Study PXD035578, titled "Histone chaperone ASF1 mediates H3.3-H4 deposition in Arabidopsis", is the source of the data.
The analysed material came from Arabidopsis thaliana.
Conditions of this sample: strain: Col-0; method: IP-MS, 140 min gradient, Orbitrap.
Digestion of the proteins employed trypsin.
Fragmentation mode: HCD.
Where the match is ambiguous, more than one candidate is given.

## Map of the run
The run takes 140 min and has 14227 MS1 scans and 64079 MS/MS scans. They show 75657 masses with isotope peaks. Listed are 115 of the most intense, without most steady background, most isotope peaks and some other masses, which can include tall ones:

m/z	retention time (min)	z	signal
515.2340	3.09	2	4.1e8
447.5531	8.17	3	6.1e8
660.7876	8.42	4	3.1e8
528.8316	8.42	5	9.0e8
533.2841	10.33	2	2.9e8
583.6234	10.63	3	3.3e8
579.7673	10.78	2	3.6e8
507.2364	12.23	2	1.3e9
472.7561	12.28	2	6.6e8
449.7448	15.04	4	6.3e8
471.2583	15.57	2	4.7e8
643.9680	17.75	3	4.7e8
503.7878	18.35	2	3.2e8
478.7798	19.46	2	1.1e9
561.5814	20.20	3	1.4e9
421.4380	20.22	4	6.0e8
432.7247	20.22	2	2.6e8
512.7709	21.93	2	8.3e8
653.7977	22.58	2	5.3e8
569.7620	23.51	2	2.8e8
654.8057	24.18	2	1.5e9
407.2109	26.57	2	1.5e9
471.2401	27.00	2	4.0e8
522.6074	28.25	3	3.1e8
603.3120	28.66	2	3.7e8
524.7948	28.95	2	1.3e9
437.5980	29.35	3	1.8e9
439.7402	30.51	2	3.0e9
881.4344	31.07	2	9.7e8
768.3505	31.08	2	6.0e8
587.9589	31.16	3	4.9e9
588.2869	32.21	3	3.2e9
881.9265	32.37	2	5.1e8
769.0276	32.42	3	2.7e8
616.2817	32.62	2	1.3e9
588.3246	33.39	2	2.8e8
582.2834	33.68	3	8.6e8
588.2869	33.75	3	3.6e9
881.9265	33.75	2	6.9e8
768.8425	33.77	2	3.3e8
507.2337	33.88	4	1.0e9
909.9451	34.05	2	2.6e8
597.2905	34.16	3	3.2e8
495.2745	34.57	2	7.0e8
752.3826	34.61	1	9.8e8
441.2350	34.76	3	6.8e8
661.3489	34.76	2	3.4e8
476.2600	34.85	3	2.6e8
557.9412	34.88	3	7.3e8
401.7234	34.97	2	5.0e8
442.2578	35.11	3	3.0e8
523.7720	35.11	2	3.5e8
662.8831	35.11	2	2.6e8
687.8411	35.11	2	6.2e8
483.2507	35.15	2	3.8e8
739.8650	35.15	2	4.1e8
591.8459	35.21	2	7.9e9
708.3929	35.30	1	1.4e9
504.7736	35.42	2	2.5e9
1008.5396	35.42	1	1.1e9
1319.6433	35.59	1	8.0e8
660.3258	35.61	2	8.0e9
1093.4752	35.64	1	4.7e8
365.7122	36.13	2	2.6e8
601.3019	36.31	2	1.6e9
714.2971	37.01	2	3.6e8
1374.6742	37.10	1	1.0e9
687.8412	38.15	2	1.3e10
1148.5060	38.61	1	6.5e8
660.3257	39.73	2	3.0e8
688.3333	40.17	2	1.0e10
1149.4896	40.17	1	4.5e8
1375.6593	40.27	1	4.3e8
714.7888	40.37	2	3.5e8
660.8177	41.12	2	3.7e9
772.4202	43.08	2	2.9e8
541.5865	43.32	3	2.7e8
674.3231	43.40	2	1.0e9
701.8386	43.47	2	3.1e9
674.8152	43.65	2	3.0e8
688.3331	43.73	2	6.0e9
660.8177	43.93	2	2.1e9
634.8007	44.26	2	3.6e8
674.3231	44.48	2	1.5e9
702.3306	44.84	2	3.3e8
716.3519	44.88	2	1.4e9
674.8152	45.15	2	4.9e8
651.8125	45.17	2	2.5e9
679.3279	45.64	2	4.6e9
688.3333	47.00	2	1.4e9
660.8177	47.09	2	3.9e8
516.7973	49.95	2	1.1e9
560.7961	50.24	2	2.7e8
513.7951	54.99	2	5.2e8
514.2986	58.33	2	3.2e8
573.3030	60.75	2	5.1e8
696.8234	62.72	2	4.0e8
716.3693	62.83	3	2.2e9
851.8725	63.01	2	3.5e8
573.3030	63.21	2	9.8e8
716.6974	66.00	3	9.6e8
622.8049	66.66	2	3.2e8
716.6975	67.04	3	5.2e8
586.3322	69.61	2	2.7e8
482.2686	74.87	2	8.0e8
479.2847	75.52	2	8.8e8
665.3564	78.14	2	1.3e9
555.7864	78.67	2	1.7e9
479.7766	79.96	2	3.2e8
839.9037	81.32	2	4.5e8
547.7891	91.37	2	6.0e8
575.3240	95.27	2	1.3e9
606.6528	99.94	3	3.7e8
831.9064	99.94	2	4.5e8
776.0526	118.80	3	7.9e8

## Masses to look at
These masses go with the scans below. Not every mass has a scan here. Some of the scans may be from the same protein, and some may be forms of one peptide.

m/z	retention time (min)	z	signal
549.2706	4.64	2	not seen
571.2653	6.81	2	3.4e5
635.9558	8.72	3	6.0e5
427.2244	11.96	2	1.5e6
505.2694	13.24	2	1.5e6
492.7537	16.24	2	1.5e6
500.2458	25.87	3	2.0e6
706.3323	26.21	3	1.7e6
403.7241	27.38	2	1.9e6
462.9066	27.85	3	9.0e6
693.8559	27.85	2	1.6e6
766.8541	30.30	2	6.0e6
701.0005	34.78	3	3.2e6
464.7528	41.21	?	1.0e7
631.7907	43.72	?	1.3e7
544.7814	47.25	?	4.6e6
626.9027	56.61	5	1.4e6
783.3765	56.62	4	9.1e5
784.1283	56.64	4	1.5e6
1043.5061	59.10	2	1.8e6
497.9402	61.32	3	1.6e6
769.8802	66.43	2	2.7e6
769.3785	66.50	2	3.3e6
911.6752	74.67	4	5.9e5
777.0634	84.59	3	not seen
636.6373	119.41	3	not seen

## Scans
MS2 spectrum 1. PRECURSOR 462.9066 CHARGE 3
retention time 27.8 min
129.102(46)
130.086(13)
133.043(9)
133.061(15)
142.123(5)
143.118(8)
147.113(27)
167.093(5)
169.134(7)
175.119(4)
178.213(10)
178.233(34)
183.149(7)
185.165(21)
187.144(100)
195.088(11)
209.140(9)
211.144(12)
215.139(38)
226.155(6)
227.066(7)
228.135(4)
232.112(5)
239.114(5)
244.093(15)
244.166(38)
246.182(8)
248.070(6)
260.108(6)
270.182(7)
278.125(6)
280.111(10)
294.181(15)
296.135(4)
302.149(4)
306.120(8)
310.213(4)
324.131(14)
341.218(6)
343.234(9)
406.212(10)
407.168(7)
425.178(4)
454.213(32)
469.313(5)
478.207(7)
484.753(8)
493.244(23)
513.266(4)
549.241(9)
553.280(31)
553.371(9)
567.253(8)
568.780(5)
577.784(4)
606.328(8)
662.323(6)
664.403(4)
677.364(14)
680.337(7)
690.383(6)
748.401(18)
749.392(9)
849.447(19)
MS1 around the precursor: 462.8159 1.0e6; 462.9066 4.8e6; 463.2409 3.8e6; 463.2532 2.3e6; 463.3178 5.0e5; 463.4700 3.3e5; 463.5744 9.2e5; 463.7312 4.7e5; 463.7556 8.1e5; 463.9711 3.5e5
Peak annotations: 147.113 -> y1, 246.182 -> y2, 406.212 -> y3, 493.244 -> y4, 606.328 -> y5, 677.364 -> y6, 748.401 -> y7, 849.447 -> y8, 215.139 -> b2, 129.102 -> y1-H2O, 130.086 -> y1-NH3, 484.753 -> y9-H2O++, 513.266 -> y10-H2O++, 577.784 -> y11-H2O++, 187.144 -> a2, 278.125 -> internal-GHT-H2O, 296.135 -> internal-GHT, 306.120 -> internal-EGH-H2O, 324.131 -> internal-EGH, 425.178 -> internal-EGHT, 133.043 -> imm(C(cam))
Rank 1: TLEGHTAAISC[Carbamidomethyl]VK [firm, 99%]
Protein: COMPASS-like H3K4 histone methylase component WDR5B (WDR5B, Q9SY00)

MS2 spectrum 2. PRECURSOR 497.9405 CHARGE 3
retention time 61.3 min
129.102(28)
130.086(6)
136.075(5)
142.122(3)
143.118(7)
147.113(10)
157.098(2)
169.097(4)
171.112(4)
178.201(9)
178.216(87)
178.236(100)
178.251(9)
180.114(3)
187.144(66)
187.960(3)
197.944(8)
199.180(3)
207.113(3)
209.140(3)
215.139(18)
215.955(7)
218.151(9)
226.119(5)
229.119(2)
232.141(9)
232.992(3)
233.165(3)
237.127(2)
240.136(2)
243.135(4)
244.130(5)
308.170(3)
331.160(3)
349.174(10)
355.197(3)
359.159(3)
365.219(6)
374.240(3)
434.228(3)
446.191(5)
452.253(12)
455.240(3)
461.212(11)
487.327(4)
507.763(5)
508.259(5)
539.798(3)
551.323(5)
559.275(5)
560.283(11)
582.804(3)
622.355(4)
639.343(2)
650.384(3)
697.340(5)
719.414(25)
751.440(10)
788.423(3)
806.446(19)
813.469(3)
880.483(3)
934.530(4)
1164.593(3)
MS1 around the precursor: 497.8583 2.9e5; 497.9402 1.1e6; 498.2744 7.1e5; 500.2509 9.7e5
Peak annotations: 147.113 -> y1, 218.151 -> y2, 365.219 -> y3, 452.253 -> y4, 551.323 -> y5, 622.355 -> y6, 719.414 -> y7, 806.446 -> y8, 934.530 -> y9, 1164.593 -> y11, 582.804 -> y11++, 639.343 -> y12++, 215.139 -> b2, 129.102 -> y1-H2O, 130.086 -> y1-NH3, 788.423 -> y8-H2O, 187.144 -> a2, 331.160 -> internal-DKS, 355.197 -> internal-SPAV, 359.159 -> internal-DDK, 446.191 -> internal-DDKS
Rank 1: TLIDDKSPAVSFAK [firm, 99%]
Protein: COMPASS-like H3K4 histone methylase component WDR5B (WDR5B, Q9SY00)

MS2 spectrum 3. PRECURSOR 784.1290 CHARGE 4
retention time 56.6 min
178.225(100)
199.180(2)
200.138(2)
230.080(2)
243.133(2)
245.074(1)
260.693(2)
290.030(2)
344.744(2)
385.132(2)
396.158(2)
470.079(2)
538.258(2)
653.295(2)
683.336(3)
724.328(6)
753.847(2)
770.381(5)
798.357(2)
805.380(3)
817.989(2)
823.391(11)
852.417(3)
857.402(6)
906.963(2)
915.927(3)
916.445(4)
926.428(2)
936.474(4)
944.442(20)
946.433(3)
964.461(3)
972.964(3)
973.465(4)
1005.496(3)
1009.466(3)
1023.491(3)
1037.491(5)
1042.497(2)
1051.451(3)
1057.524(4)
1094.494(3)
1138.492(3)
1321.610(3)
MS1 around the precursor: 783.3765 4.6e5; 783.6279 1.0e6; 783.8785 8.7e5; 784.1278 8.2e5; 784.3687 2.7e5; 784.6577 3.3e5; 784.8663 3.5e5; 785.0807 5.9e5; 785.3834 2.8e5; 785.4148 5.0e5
Peak annotations: 683.336 -> y6, 770.381 -> y7, 857.402 -> y8, 944.442 -> y9, 1057.524 -> y10, 243.133 -> b2, 538.258 -> b5, 653.295 -> b6, 724.328 -> b7, 823.391 -> b8, 936.474 -> b9, 1023.491 -> b10, 753.847 -> b14++, 915.927 -> b17++, 972.964 -> b18++, 1037.491 -> b19++, 926.428 -> y9-H2O, 805.380 -> b8-H2O, 1005.496 -> b10-H2O, 964.461 -> b18-NH3++, 396.158 -> internal-SGNH, 973.465 -> b18++ M+1
Rank 1: LEGHTDAVISVSC[Carbamidomethyl]HPVQNEISSSGNHLDK isolated at M+3 [firm, 99%]
Protein: COMPASS-like H3K4 histone methylase component WDR5B (WDR5B, Q9SY00)

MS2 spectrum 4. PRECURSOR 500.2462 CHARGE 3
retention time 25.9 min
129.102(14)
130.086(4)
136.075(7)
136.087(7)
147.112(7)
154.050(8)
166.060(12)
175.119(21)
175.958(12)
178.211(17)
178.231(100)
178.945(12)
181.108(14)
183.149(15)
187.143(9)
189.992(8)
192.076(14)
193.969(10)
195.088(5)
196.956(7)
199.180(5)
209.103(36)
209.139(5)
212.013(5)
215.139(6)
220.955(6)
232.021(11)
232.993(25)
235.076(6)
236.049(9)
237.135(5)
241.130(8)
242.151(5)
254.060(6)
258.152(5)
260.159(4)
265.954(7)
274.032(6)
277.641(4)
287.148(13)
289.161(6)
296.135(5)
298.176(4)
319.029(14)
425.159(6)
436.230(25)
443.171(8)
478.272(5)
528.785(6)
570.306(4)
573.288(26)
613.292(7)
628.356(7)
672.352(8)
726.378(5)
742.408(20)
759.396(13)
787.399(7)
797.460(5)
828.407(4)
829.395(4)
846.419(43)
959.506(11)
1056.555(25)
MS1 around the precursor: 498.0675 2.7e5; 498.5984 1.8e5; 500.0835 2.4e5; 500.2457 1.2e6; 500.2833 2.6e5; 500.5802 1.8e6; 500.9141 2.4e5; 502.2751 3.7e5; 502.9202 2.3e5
Peak annotations: 175.119 -> y1, 289.161 -> y2, 436.230 -> y3, 573.288 -> y4, 287.148 -> y4++, 672.352 -> y5, 759.396 -> y6, 846.419 -> y7, 959.506 -> y8, 1056.555 -> y9, 528.785 -> y9++, 209.103 -> b2, 296.135 -> b3, 443.171 -> b4, 828.407 -> y7-H2O, 829.395 -> y7-NH3, 425.159 -> b4-H2O, 181.108 -> a2, 298.176 -> internal-PIS
Rank 1: AHSM[Oxidation]PISSVHFNR [firm, 99%]
Protein: COMPASS-like H3K4 histone methylase component WDR5B (WDR5B, Q9SY00)

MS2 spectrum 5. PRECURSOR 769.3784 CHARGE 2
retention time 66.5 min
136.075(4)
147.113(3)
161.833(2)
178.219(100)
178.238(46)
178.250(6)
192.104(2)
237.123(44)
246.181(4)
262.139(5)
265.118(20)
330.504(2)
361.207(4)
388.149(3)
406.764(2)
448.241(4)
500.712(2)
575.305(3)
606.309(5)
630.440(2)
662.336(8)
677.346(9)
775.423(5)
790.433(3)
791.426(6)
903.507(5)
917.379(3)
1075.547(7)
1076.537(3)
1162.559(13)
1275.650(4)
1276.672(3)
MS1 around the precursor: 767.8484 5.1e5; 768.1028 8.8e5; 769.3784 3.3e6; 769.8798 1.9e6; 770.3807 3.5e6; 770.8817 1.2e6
Peak annotations: 147.113 -> y1, 262.139 -> y2, 361.207 -> y3, 448.241 -> y4, 606.309 -> y6, 677.346 -> y7, 790.433 -> y8, 903.507 -> y9
Rank 1: FSNDGNLLASASVDK [good, 90%]
Protein: COMPASS-like H3K4 histone methylase component WDR5B (WDR5B, Q9SY00)

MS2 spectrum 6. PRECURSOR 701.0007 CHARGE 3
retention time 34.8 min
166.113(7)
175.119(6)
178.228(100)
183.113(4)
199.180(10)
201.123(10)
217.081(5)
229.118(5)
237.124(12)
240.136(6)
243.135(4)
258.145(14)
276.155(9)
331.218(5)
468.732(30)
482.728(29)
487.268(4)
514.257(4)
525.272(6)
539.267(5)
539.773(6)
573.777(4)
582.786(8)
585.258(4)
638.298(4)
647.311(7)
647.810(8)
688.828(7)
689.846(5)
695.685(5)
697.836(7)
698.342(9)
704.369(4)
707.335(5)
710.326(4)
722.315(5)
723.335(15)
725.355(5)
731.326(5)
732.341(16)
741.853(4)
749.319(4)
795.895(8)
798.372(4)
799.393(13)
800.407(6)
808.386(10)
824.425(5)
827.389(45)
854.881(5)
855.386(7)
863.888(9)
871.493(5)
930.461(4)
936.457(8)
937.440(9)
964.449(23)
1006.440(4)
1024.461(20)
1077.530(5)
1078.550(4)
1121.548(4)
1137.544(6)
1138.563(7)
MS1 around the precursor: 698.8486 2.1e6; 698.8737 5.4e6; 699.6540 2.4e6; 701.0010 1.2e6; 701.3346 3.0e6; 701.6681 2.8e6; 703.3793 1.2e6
Peak annotations: 276.155 -> y2, 707.335 -> y6, 808.386 -> y7, 1024.461 -> y9, 1137.544 -> y10, 243.135 -> b2, 514.257 -> b4, 698.342 -> b6, 827.389 -> b7, 964.449 -> b8, 482.728 -> b8++, 1077.530 -> b9, 539.267 -> b9++, 582.786 -> b10++, 647.311 -> b11++, 697.836 -> b12++, 863.888 -> b15++, 258.145 -> y2-H2O, 1006.440 -> y9-H2O, 573.777 -> b10-H2O++, 638.298 -> b11-H2O++, 688.828 -> b12-H2O++, 732.341 -> b13-H2O++, 854.881 -> b15-H2O++, 799.393 -> a7, 936.457 -> a8, 183.113 -> internal-LS-H2O, 201.123 -> internal-LS, 217.081 -> internal-SE, 229.118 -> internal-VE, 539.773 -> b9++ M+1, 647.810 -> b11++ M+1, 855.386 -> b15-H2O++ M+1
Rank 1: LEDRPSEHLSETSMNVEK [firm, 99%]
Protein: AT-rich interactive domain-containing protein 3 (ARID3, Q940Y3)

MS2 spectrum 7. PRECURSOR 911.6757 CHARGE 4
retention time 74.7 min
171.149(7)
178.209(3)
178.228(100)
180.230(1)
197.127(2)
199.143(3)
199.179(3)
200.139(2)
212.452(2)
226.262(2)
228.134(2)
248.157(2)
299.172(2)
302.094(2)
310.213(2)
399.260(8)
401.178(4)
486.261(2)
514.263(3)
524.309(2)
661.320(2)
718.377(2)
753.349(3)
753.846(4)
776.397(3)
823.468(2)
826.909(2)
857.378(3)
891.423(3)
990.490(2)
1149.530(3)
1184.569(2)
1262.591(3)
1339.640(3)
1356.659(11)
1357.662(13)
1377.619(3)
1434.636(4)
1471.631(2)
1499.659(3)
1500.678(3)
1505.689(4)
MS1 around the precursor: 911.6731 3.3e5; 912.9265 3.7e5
Peak annotations: 248.157 -> y2, 524.309 -> y4, 776.397 -> y6, 891.423 -> y7, 990.490 -> y8, 1262.591 -> y12, 1377.619 -> y13, 1434.636 -> y14, 1505.689 -> y15, 753.349 -> y15++, 199.143 -> b2, 1184.569 -> b10, 1499.659 -> b13, 171.149 -> a2, 753.846 -> y15++ M+1
Rank 1: VVEENNDRIDEGEANNLNLAGDGSGAVDHDYLTK [good, 90%]
Protein: AT-rich interactive domain-containing protein 3 (ARID3, Q940Y3)

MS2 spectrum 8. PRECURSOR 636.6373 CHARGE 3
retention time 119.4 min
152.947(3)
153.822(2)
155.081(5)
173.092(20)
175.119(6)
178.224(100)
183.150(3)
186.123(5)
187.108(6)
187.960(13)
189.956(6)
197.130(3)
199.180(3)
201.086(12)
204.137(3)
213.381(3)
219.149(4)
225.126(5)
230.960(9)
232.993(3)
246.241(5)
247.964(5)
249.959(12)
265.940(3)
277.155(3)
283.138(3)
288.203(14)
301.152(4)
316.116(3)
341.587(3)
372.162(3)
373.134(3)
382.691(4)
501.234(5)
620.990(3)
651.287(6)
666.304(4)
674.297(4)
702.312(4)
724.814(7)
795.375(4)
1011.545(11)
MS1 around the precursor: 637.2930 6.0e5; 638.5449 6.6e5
Peak annotations: no ion series assigned
Rank 1: no confident match

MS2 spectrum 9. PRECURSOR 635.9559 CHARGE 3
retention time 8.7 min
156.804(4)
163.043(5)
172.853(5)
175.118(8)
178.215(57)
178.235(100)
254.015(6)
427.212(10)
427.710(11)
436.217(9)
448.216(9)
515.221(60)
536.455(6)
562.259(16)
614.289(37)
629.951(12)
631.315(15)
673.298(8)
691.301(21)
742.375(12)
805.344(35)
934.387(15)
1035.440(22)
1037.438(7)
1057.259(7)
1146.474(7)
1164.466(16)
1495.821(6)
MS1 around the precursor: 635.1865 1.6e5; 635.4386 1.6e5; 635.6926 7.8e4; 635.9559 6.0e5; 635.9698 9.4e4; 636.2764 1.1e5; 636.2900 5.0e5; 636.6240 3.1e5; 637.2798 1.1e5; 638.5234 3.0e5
Peak annotations: 175.118 -> y1, 448.216 -> y4, 562.259 -> y5, 691.301 -> y6, 805.344 -> y7, 934.387 -> y8, 1035.440 -> y9, 515.221 -> b4, 614.289 -> b5, 436.217 -> b7++, 1146.474 -> y10-H2O, 427.212 -> b7-H2O++, 629.951 -> precursor-H2O+++
Rank 1: RQDDVKETENENSGER [firm, 99%]
Protein: AT-rich interactive domain-containing protein 3 (ARID3, Q940Y3)

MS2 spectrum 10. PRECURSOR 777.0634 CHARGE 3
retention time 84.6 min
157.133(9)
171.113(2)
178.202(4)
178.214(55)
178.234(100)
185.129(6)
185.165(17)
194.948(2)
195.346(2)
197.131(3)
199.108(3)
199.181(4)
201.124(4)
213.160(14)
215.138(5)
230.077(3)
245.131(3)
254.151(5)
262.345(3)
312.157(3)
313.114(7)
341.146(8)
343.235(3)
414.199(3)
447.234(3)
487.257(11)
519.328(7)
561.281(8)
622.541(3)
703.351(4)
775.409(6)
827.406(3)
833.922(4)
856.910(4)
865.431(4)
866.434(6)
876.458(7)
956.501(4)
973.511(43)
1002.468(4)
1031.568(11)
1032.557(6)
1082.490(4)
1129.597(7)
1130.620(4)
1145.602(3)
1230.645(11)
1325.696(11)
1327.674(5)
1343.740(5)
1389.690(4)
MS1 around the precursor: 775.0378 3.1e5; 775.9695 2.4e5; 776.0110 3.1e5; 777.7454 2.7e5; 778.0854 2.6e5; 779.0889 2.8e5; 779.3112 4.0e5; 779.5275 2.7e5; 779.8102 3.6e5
Peak annotations: 519.328 -> y4, 1031.568 -> y9, 1145.602 -> y10, 1389.690 -> y12, 865.431 -> y15++, 213.160 -> b2, 1325.696 -> y12-CH4SO, 856.910 -> y15-NH3++, 185.165 -> a2
Rank 1: LVISGEPENPM[Oxidation]NPWGATPFKK isolated at M+1 [good, 85%]
Protein: AT-rich interactive domain-containing protein 3 (ARID3, Q940Y3)

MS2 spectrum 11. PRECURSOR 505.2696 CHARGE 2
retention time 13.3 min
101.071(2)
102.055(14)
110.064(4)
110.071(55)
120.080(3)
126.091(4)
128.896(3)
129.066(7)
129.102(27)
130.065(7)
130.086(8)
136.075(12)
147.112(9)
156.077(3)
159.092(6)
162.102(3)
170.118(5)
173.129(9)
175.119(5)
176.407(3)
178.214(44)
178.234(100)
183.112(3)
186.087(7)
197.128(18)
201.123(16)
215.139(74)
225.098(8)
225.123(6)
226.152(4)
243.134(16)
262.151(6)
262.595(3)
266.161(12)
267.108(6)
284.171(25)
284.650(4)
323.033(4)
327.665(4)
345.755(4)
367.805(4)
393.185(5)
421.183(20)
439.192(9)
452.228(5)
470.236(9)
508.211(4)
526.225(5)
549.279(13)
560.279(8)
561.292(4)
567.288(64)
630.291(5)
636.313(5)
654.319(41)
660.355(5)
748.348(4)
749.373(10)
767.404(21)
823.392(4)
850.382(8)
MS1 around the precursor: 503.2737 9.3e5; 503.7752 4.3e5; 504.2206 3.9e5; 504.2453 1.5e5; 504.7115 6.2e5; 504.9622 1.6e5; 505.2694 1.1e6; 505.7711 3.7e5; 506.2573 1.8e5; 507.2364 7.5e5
Peak annotations: 147.112 -> y1, 284.171 -> y2, 470.236 -> y4, 567.288 -> y5, 654.319 -> y6, 327.665 -> y6++, 767.404 -> y7, 243.134 -> b2, 129.102 -> y1-H2O, 130.086 -> y1-NH3, 266.161 -> y2-H2O, 452.228 -> y4-H2O, 549.279 -> y5-H2O, 636.313 -> y6-H2O, 225.123 -> b2-H2O, 102.055 -> a1, 215.139 -> a2, 173.129 -> internal-IS-CO, 183.112 -> internal-IS-H2O, 201.123 -> internal-IS, 267.108 -> internal-EH, 421.183 -> internal-PGEH, 110.071 -> imm(H)
Rank 1: EIISPGEHK [firm, 99%]
Protein: AT-rich interactive domain-containing protein 3 (ARID3, Q940Y3)

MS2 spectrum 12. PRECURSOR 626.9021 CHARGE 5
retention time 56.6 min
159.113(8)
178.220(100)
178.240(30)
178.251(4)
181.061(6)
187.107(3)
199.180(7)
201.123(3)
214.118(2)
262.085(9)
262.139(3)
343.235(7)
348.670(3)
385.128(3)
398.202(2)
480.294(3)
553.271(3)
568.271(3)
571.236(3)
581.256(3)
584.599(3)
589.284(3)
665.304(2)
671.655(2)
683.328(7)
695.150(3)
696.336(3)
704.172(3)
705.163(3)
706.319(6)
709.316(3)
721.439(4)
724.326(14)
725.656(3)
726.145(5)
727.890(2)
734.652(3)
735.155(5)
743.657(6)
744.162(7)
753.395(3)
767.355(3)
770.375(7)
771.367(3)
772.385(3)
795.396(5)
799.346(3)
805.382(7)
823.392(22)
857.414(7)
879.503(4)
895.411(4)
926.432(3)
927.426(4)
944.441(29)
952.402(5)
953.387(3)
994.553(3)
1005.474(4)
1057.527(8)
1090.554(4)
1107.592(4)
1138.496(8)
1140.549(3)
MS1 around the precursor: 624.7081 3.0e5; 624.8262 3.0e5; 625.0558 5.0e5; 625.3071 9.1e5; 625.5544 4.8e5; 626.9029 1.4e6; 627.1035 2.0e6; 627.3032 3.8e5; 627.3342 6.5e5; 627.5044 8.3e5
Peak annotations: 262.139 -> y2, 770.375 -> y7, 857.414 -> y8, 944.441 -> y9, 1057.527 -> y10, 724.326 -> b7, 823.392 -> b8, 568.271 -> b16+++, 926.432 -> y9-H2O, 927.426 -> y9-NH3, 706.319 -> b7-H2O, 805.382 -> b8-H2O, 795.396 -> a8, 385.128 -> internal-SC[Carbamidomethyl]H
Rank 1: LEGHTDAVISVSC[Carbamidomethyl]HPVQNEISSSGNHLDK [good, 90%]
Protein: COMPASS-like H3K4 histone methylase component WDR5B (WDR5B, Q9SY00)

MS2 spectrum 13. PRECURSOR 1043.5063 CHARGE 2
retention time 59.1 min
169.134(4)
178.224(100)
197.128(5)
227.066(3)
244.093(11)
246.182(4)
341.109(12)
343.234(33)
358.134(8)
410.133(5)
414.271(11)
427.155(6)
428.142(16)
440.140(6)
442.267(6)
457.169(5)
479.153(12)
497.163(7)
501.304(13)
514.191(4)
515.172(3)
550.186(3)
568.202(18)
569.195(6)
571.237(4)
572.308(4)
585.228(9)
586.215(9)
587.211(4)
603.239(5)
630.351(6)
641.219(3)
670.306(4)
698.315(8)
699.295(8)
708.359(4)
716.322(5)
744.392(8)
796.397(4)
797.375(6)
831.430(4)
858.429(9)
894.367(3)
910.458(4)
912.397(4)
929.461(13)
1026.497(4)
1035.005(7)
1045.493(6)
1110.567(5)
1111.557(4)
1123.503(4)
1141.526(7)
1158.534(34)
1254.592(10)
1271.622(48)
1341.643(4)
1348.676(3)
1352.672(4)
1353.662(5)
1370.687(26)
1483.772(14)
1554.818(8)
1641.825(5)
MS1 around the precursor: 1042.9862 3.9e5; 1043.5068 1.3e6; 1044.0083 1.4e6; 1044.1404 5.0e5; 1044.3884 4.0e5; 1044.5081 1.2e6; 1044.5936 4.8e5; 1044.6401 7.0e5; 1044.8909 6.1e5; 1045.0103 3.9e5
Peak annotations: 246.182 -> y2, 343.234 -> y3, 414.271 -> y4, 501.304 -> y5, 630.351 -> y6, 744.392 -> y7, 858.429 -> y8, 929.461 -> y9, 1158.534 -> y11, 1271.622 -> y12, 1370.687 -> y13, 1483.772 -> y14, 1554.818 -> y15, 1641.825 -> y16, 244.093 -> b2, 358.134 -> b3, 603.239 -> b6, 716.322 -> b7, 1026.497 -> y10-H2O, 1141.526 -> y11-NH3, 1254.592 -> y12-NH3, 1352.672 -> y13-H2O, 1353.662 -> y13-NH3, 227.066 -> b2-NH3, 341.109 -> b3-NH3, 427.155 -> b4-H2O, 428.142 -> b4-NH3, 514.191 -> b5-H2O, 515.172 -> b5-NH3, 585.228 -> b6-H2O, 586.215 -> b6-NH3, 698.315 -> b7-H2O, 699.295 -> b7-NH3, 797.375 -> b8-H2O, 910.458 -> b9-H2O, 1035.005 -> precursor-NH3++, 169.134 -> internal-PV-CO, 197.128 -> internal-PV
Rank 1: QDNSSALVLNDANNESAPVK [firm, 99%]
Protein: AT-rich interactive domain-containing protein 3 (ARID3, Q940Y3)

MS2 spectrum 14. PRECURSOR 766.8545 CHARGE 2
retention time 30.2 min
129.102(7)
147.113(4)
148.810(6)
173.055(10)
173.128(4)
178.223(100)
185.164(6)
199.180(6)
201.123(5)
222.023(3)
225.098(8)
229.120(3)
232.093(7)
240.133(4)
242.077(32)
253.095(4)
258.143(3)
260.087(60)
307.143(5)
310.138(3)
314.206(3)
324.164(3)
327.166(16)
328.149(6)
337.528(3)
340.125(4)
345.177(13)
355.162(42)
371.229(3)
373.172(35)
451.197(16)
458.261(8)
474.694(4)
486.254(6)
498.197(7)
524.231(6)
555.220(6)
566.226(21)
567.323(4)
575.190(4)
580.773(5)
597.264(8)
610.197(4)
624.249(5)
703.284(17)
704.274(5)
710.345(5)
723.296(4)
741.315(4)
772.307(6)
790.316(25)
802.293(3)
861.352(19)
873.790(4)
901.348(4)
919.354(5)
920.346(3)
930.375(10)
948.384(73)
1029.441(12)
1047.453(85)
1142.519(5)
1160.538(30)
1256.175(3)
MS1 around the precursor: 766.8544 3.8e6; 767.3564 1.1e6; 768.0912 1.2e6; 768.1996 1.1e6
Peak annotations: 147.113 -> y1, 307.143 -> y2, 451.197 -> y4, 566.226 -> y5, 703.284 -> y6, 790.316 -> y7, 861.352 -> y8, 948.384 -> y9, 474.694 -> y9++, 1047.453 -> y10, 524.231 -> y10++, 1160.538 -> y11, 580.773 -> y11++, 173.055 -> b2, 260.087 -> b3, 373.172 -> b4, 486.254 -> b5, 129.102 -> y1-H2O, 772.307 -> y7-H2O, 930.375 -> y9-H2O, 1029.441 -> y10-H2O, 1142.519 -> y11-H2O, 242.077 -> b3-H2O, 355.162 -> b4-H2O, 232.093 -> a3, 345.177 -> a4, 458.261 -> a5, 173.128 -> internal-SL-CO, 201.123 -> internal-SL, 225.098 -> internal-SH, 240.133 -> internal-GSL-H2O, 253.095 -> internal-HD, 258.143 -> internal-GSL, 314.206 -> internal-SLI, 340.125 -> internal-SHD, 371.229 -> internal-GSLI
Rank 1: DGSLIVSASHDGSC[Carbamidomethyl]K [firm, 99%]
Protein: COMPASS-like H3K4 histone methylase component WDR5B (WDR5B, Q9SY00)

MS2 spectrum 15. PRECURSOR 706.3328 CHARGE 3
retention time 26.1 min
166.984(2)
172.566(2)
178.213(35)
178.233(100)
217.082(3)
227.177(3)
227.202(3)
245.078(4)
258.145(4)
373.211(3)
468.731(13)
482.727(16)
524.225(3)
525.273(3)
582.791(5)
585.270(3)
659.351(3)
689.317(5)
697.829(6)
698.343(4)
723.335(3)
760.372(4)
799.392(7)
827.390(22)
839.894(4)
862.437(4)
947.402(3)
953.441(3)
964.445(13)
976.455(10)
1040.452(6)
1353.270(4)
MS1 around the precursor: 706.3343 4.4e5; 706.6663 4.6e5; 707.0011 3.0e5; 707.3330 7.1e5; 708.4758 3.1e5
Relative to scan 6, the neutral mass is about 16.00 Da heavier. Recurring here: scan 6's b6, b7, b8, b8++, b10++ and b12++. Moved by the same mass: that scan's y6 to 723.335, y9 to 1040.452.
Peak annotations: 723.335 -> y6, 1040.452 -> y9, 698.343 -> b6, 827.390 -> b7, 964.445 -> b8, 482.727 -> b8++, 582.791 -> b10++, 697.829 -> b12++, 258.145 -> y2-H2O, 976.455 -> y9-CH4SO, 689.317 -> b12-NH3++, 799.392 -> a7
Rank 1: LEDRPSEHLSETSM[Oxidation]NVEK [good, 90%]
Protein: AT-rich interactive domain-containing protein 3 (ARID3, Q940Y3)

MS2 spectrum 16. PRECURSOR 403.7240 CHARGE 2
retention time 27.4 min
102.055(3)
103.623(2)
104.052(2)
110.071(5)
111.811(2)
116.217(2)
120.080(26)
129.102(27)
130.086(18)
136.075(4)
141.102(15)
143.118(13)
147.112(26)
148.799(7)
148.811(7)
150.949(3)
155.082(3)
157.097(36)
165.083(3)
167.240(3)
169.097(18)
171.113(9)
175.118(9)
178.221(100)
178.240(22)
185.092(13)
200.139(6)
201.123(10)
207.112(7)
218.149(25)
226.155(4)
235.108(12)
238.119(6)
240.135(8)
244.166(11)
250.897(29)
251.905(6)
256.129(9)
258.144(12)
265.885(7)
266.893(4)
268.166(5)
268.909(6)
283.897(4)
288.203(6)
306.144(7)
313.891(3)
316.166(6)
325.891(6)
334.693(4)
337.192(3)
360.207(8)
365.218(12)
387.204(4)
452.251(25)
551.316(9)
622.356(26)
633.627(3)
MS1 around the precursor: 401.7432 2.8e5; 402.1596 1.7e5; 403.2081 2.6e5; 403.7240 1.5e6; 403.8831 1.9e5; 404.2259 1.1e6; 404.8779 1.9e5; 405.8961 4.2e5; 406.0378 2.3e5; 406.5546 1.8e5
Relative to scan 2, this peptide measures about 685.37 Da lighter. Recurring here: that scan's y1, y2, y3, y4, y5 and y6.
Peak annotations: 147.112 -> y1, 218.149 -> y2, 365.218 -> y3, 452.251 -> y4, 551.316 -> y5, 622.356 -> y6, 360.207 -> y7++, 185.092 -> b2, 256.129 -> b3, 129.102 -> y1-H2O, 130.086 -> y1-NH3, 200.139 -> y2-H2O, 201.123 -> y2-NH3, 238.119 -> b3-H2O, 157.097 -> a2, 240.135 -> internal-AVS-H2O, 258.144 -> internal-AVS, 268.166 -> internal-PAV, 306.144 -> internal-SFA, 120.080 -> imm(F)
Rank 1: SPAVSFAK [firm, 99%]
Protein: COMPASS-like H3K4 histone methylase component WDR5B (WDR5B, Q9SY00)

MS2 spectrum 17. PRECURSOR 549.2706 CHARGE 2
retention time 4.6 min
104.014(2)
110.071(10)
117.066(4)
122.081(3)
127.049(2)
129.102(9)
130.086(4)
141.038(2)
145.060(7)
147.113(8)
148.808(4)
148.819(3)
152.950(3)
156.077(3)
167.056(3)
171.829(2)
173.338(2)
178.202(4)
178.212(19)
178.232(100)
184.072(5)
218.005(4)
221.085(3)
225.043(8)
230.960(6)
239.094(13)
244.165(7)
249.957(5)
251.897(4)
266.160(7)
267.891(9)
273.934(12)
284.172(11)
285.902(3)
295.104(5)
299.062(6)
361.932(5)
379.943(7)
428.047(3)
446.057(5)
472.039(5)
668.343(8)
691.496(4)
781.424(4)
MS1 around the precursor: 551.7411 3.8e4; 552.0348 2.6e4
Peak annotations: 147.113 -> y1, 284.172 -> y2, 668.343 -> y6, 781.424 -> y7, 145.060 -> b2, 129.102 -> y1-H2O, 130.086 -> y1-NH3, 266.160 -> y2-H2O, 127.049 -> b2-H2O, 184.072 -> b3-H2O, 117.066 -> a2, 110.071 -> imm(H)
Rank 1: GSGDLNNGVHK [good, 90%]
Protein: AT-rich interactive domain-containing protein 3 (ARID3, Q940Y3)

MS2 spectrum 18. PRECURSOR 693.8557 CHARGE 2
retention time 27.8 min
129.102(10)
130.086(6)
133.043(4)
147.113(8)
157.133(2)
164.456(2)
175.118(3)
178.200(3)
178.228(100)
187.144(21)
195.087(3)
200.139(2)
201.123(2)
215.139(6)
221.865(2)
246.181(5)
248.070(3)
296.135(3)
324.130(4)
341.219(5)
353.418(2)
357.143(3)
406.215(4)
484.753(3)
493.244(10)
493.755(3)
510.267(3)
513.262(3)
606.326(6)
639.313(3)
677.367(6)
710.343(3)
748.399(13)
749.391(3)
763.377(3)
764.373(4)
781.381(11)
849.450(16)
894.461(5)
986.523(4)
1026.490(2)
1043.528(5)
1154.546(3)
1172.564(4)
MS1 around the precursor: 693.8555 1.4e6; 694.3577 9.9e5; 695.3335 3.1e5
Same neutral mass as scan 1, in a different charge state and at about the same time. The peaks in common include that scan's y1, y2, y3, y4, y5, y6, y7 and y8.
Peak annotations: 147.113 -> y1, 246.181 -> y2, 406.215 -> y3, 493.244 -> y4, 606.326 -> y5, 677.367 -> y6, 748.399 -> y7, 849.450 -> y8, 986.523 -> y9, 493.755 -> y9++, 1043.528 -> y10, 1172.564 -> y11, 215.139 -> b2, 639.313 -> b6, 710.343 -> b7, 781.381 -> b8, 894.461 -> b9, 129.102 -> y1-H2O, 130.086 -> y1-NH3, 484.753 -> y9-H2O++, 1026.490 -> y10-NH3, 513.262 -> y10-H2O++, 1154.546 -> y11-H2O, 763.377 -> b8-H2O, 187.144 -> a2, 195.087 -> internal-GH, 201.123 -> internal-IS, 248.070 -> internal-SC[Carbamidomethyl], 296.135 -> internal-GHT, 324.130 -> internal-EGH, 133.043 -> imm(C(cam))
Rank 1: TLEGHTAAISC[Carbamidomethyl]VK [firm, 99%]
Protein: COMPASS-like H3K4 histone methylase component WDR5B (WDR5B, Q9SY00)

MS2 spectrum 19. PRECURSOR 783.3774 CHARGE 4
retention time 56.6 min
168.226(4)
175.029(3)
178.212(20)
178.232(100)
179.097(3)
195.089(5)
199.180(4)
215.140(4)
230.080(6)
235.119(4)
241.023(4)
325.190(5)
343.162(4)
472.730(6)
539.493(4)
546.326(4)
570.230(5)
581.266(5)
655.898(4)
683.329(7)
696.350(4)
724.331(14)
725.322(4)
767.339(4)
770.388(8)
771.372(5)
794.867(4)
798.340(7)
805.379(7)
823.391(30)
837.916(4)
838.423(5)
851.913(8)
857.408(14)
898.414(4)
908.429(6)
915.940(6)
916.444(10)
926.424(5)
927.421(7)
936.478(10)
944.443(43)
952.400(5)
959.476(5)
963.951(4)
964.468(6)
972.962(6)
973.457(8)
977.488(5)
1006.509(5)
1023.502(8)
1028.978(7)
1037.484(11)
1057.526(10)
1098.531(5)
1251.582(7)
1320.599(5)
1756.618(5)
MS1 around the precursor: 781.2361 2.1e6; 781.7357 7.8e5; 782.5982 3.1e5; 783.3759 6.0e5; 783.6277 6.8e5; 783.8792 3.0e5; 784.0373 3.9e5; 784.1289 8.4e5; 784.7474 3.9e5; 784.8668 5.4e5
Same neutral mass as scan 12, at another charge and at about the same time. Shared peaks include scan 12's b7, b8, y7, y8, y9 and y10.
Peak annotations: 770.388 -> y7, 857.408 -> y8, 944.443 -> y9, 472.730 -> y9++, 1057.526 -> y10, 724.331 -> b7, 823.391 -> b8, 936.478 -> b9, 1023.502 -> b10, 851.913 -> b16++, 915.940 -> b17++, 972.962 -> b18++, 1037.484 -> b19++, 926.424 -> y9-H2O, 927.421 -> y9-NH3, 805.379 -> b8-H2O, 963.951 -> b18-H2O++, 1028.978 -> b19-NH3++, 215.140 -> a2, 195.089 -> internal-GH, 235.119 -> internal-HP, 916.444 -> b17++ M+1, 973.457 -> b18++ M+1
Rank 1: LEGHTDAVISVSC[Carbamidomethyl]HPVQNEISSSGNHLDK [good, 90%]
Protein: COMPASS-like H3K4 histone methylase component WDR5B (WDR5B, Q9SY00)

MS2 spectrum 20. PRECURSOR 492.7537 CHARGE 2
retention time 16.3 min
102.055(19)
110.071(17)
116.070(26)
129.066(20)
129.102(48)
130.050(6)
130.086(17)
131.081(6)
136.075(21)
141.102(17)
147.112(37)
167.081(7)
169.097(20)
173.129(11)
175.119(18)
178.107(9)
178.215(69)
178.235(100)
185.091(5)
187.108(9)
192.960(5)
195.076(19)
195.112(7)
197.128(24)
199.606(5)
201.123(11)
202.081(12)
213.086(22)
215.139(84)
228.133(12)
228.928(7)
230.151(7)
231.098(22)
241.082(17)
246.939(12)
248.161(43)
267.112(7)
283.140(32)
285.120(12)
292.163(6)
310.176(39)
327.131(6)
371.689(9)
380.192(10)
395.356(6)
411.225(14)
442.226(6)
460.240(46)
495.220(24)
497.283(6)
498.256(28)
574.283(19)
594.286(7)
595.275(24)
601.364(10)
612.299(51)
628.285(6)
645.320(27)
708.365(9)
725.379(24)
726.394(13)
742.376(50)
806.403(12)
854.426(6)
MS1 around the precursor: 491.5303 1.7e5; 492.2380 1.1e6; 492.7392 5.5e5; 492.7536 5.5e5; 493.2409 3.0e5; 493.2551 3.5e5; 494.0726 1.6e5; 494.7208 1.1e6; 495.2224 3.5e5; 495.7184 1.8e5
Peak annotations: 147.112 -> y1, 248.161 -> y2, 460.240 -> y4, 574.283 -> y5, 645.320 -> y6, 742.376 -> y7, 371.689 -> y7++, 411.225 -> b4, 129.102 -> y1-H2O, 130.086 -> y1-NH3, 230.151 -> y2-H2O, 442.226 -> y4-H2O, 102.055 -> a1, 215.139 -> a2, 283.140 -> internal-PAN, 327.131 -> internal-NPD, 380.192 -> internal-PANP, 495.220 -> internal-PANPD
Rank 1: EIPANPDTK [firm, 99%]
Protein: AT-rich interactive domain-containing protein 3 (ARID3, Q940Y3)
Another precursor seems to contribute: EEINSTYK, 2+, precursor 492.24. Ions: 310.176 -> y2, 498.256 -> y4, 612.299 -> y5, 725.379 -> y6, 854.426 -> y7

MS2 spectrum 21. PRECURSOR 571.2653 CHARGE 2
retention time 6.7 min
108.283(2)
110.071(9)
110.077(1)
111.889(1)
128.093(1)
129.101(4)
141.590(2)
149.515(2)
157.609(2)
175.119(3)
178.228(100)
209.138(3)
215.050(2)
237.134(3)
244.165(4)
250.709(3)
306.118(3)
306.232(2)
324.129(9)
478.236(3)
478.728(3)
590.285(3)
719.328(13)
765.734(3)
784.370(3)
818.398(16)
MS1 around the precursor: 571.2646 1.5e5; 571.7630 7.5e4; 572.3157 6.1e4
Peak annotations: 175.119 -> y1, 590.285 -> y5, 719.328 -> y6, 818.398 -> y7, 478.236 -> y8++, 324.129 -> b3, 306.118 -> b3-H2O, 110.071 -> imm(H)
Rank 1: DAHVEANTER [firm, 99%]
Protein: AT-rich interactive domain-containing protein 3 (ARID3, Q940Y3)

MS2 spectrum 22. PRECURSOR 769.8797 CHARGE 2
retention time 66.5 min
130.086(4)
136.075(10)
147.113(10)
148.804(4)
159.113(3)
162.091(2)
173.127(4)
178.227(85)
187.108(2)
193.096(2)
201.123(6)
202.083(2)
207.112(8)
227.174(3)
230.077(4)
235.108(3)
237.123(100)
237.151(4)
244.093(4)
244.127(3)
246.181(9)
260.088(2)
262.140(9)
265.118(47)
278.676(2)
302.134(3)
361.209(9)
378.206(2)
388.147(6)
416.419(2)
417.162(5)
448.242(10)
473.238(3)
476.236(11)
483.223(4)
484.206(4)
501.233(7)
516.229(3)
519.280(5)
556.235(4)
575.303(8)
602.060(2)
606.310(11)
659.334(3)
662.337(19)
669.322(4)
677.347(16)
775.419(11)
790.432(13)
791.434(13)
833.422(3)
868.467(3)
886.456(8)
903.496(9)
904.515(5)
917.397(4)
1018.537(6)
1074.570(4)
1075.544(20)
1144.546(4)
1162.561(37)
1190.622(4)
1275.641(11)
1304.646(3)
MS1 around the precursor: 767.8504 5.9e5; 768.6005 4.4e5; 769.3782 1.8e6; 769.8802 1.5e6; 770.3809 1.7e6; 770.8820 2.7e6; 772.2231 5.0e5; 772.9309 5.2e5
Peak annotations: 147.113 -> y1, 262.140 -> y2, 361.209 -> y3, 448.242 -> y4, 519.280 -> y5, 606.310 -> y6, 677.347 -> y7, 790.432 -> y8, 235.108 -> b2, 130.086 -> y1-NH3, 244.127 -> y2-H2O, 659.334 -> y7-H2O, 207.112 -> a2, 791.434 -> y8 M+1
Rank 1: FSNDGNLLASASVDK isolated at M+1 [firm, 99%]
Protein: COMPASS-like H3K4 histone methylase component WDR5B (WDR5B, Q9SY00)

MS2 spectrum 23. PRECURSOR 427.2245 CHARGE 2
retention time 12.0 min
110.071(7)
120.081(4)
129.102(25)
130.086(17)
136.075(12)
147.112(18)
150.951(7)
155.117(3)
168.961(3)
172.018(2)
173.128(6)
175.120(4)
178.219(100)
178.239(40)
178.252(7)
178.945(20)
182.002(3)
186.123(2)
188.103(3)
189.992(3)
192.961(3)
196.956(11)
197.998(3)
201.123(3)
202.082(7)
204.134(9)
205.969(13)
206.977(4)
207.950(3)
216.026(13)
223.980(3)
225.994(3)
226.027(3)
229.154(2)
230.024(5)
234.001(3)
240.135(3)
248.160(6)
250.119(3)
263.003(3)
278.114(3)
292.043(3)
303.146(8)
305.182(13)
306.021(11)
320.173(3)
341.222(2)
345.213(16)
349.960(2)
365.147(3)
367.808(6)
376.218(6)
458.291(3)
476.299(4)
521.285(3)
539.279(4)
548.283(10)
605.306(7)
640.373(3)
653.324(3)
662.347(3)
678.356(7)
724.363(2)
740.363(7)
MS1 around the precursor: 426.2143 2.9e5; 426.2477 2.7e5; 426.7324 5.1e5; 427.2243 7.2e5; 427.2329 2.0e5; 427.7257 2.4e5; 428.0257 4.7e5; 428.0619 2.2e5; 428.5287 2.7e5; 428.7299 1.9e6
Peak annotations: 147.112 -> y1, 204.134 -> y2, 305.182 -> y3, 376.218 -> y4, 539.279 -> y5, 653.324 -> y6, 740.363 -> y7, 201.123 -> b2, 129.102 -> y1-H2O, 130.086 -> y1-NH3, 186.123 -> y2-H2O, 173.128 -> a2, 136.075 -> imm(Y)
Rank 1: LSNYATGK [firm, 99%]
Protein: COMPASS-like H3K4 histone methylase component WDR5B (WDR5B, Q9SY00)

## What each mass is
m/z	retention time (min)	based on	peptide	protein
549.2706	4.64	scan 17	GSGDLNNGVHK	ARID3
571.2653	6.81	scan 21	DAHVEANTER	ARID3
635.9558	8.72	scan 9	RQDDVKETENENSGER	ARID3
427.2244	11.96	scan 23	LSNYATGK	WDR5B
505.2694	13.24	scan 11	EIISPGEHK	ARID3
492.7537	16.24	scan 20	EIPANPDTK	ARID3
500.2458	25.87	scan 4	AHSM[Oxidation]PISSVHFNR	WDR5B
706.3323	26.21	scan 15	LEDRPSEHLSETSM[Oxidation]NVEK	ARID3
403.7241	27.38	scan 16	SPAVSFAK	WDR5B
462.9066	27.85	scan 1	TLEGHTAAISC[Carbamidomethyl]VK	WDR5B
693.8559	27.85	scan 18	TLEGHTAAISC[Carbamidomethyl]VK	WDR5B
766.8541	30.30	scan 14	DGSLIVSASHDGSC[Carbamidomethyl]K	WDR5B
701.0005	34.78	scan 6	LEDRPSEHLSETSMNVEK	ARID3
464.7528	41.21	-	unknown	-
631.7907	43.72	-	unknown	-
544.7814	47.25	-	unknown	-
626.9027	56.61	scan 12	LEGHTDAVISVSC[Carbamidomethyl]HPVQNEISSSGNHLDK	WDR5B
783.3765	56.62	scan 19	LEGHTDAVISVSC[Carbamidomethyl]HPVQNEISSSGNHLDK	WDR5B
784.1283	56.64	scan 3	LEGHTDAVISVSC[Carbamidomethyl]HPVQNEISSSGNHLDK isolated at M+3	WDR5B
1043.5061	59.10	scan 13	QDNSSALVLNDANNESAPVK	ARID3
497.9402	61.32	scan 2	TLIDDKSPAVSFAK	WDR5B
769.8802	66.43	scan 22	FSNDGNLLASASVDK isolated at M+1	WDR5B
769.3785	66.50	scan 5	FSNDGNLLASASVDK	WDR5B
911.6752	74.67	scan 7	VVEENNDRIDEGEANNLNLAGDGSGAVDHDYLTK	ARID3
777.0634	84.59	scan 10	LVISGEPENPM[Oxidation]NPWGATPFKK isolated at M+1	ARID3
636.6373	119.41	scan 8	unknown	-

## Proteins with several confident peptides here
- Scans 1, 2, 3, 4, 5, 12, 14, 16, 18, 19, 22 and 23: 8 peptides of COMPASS-like H3K4 histone methylase component WDR5B (WDR5B, Q9SY00). These scans cover residues 38-65, 168-195, 207-220, 239-246 and 296-324 of its 333 residues.
- Scans 6, 7, 9, 10, 11, 13, 15, 17, 20 and 21: 9 peptides of AT-rich interactive domain-containing protein 3 (ARID3, Q940Y3). These scans cover residues 36-51, 238-289, 307-324, 405-434, 452-462 and 733-753 of its 786 residues.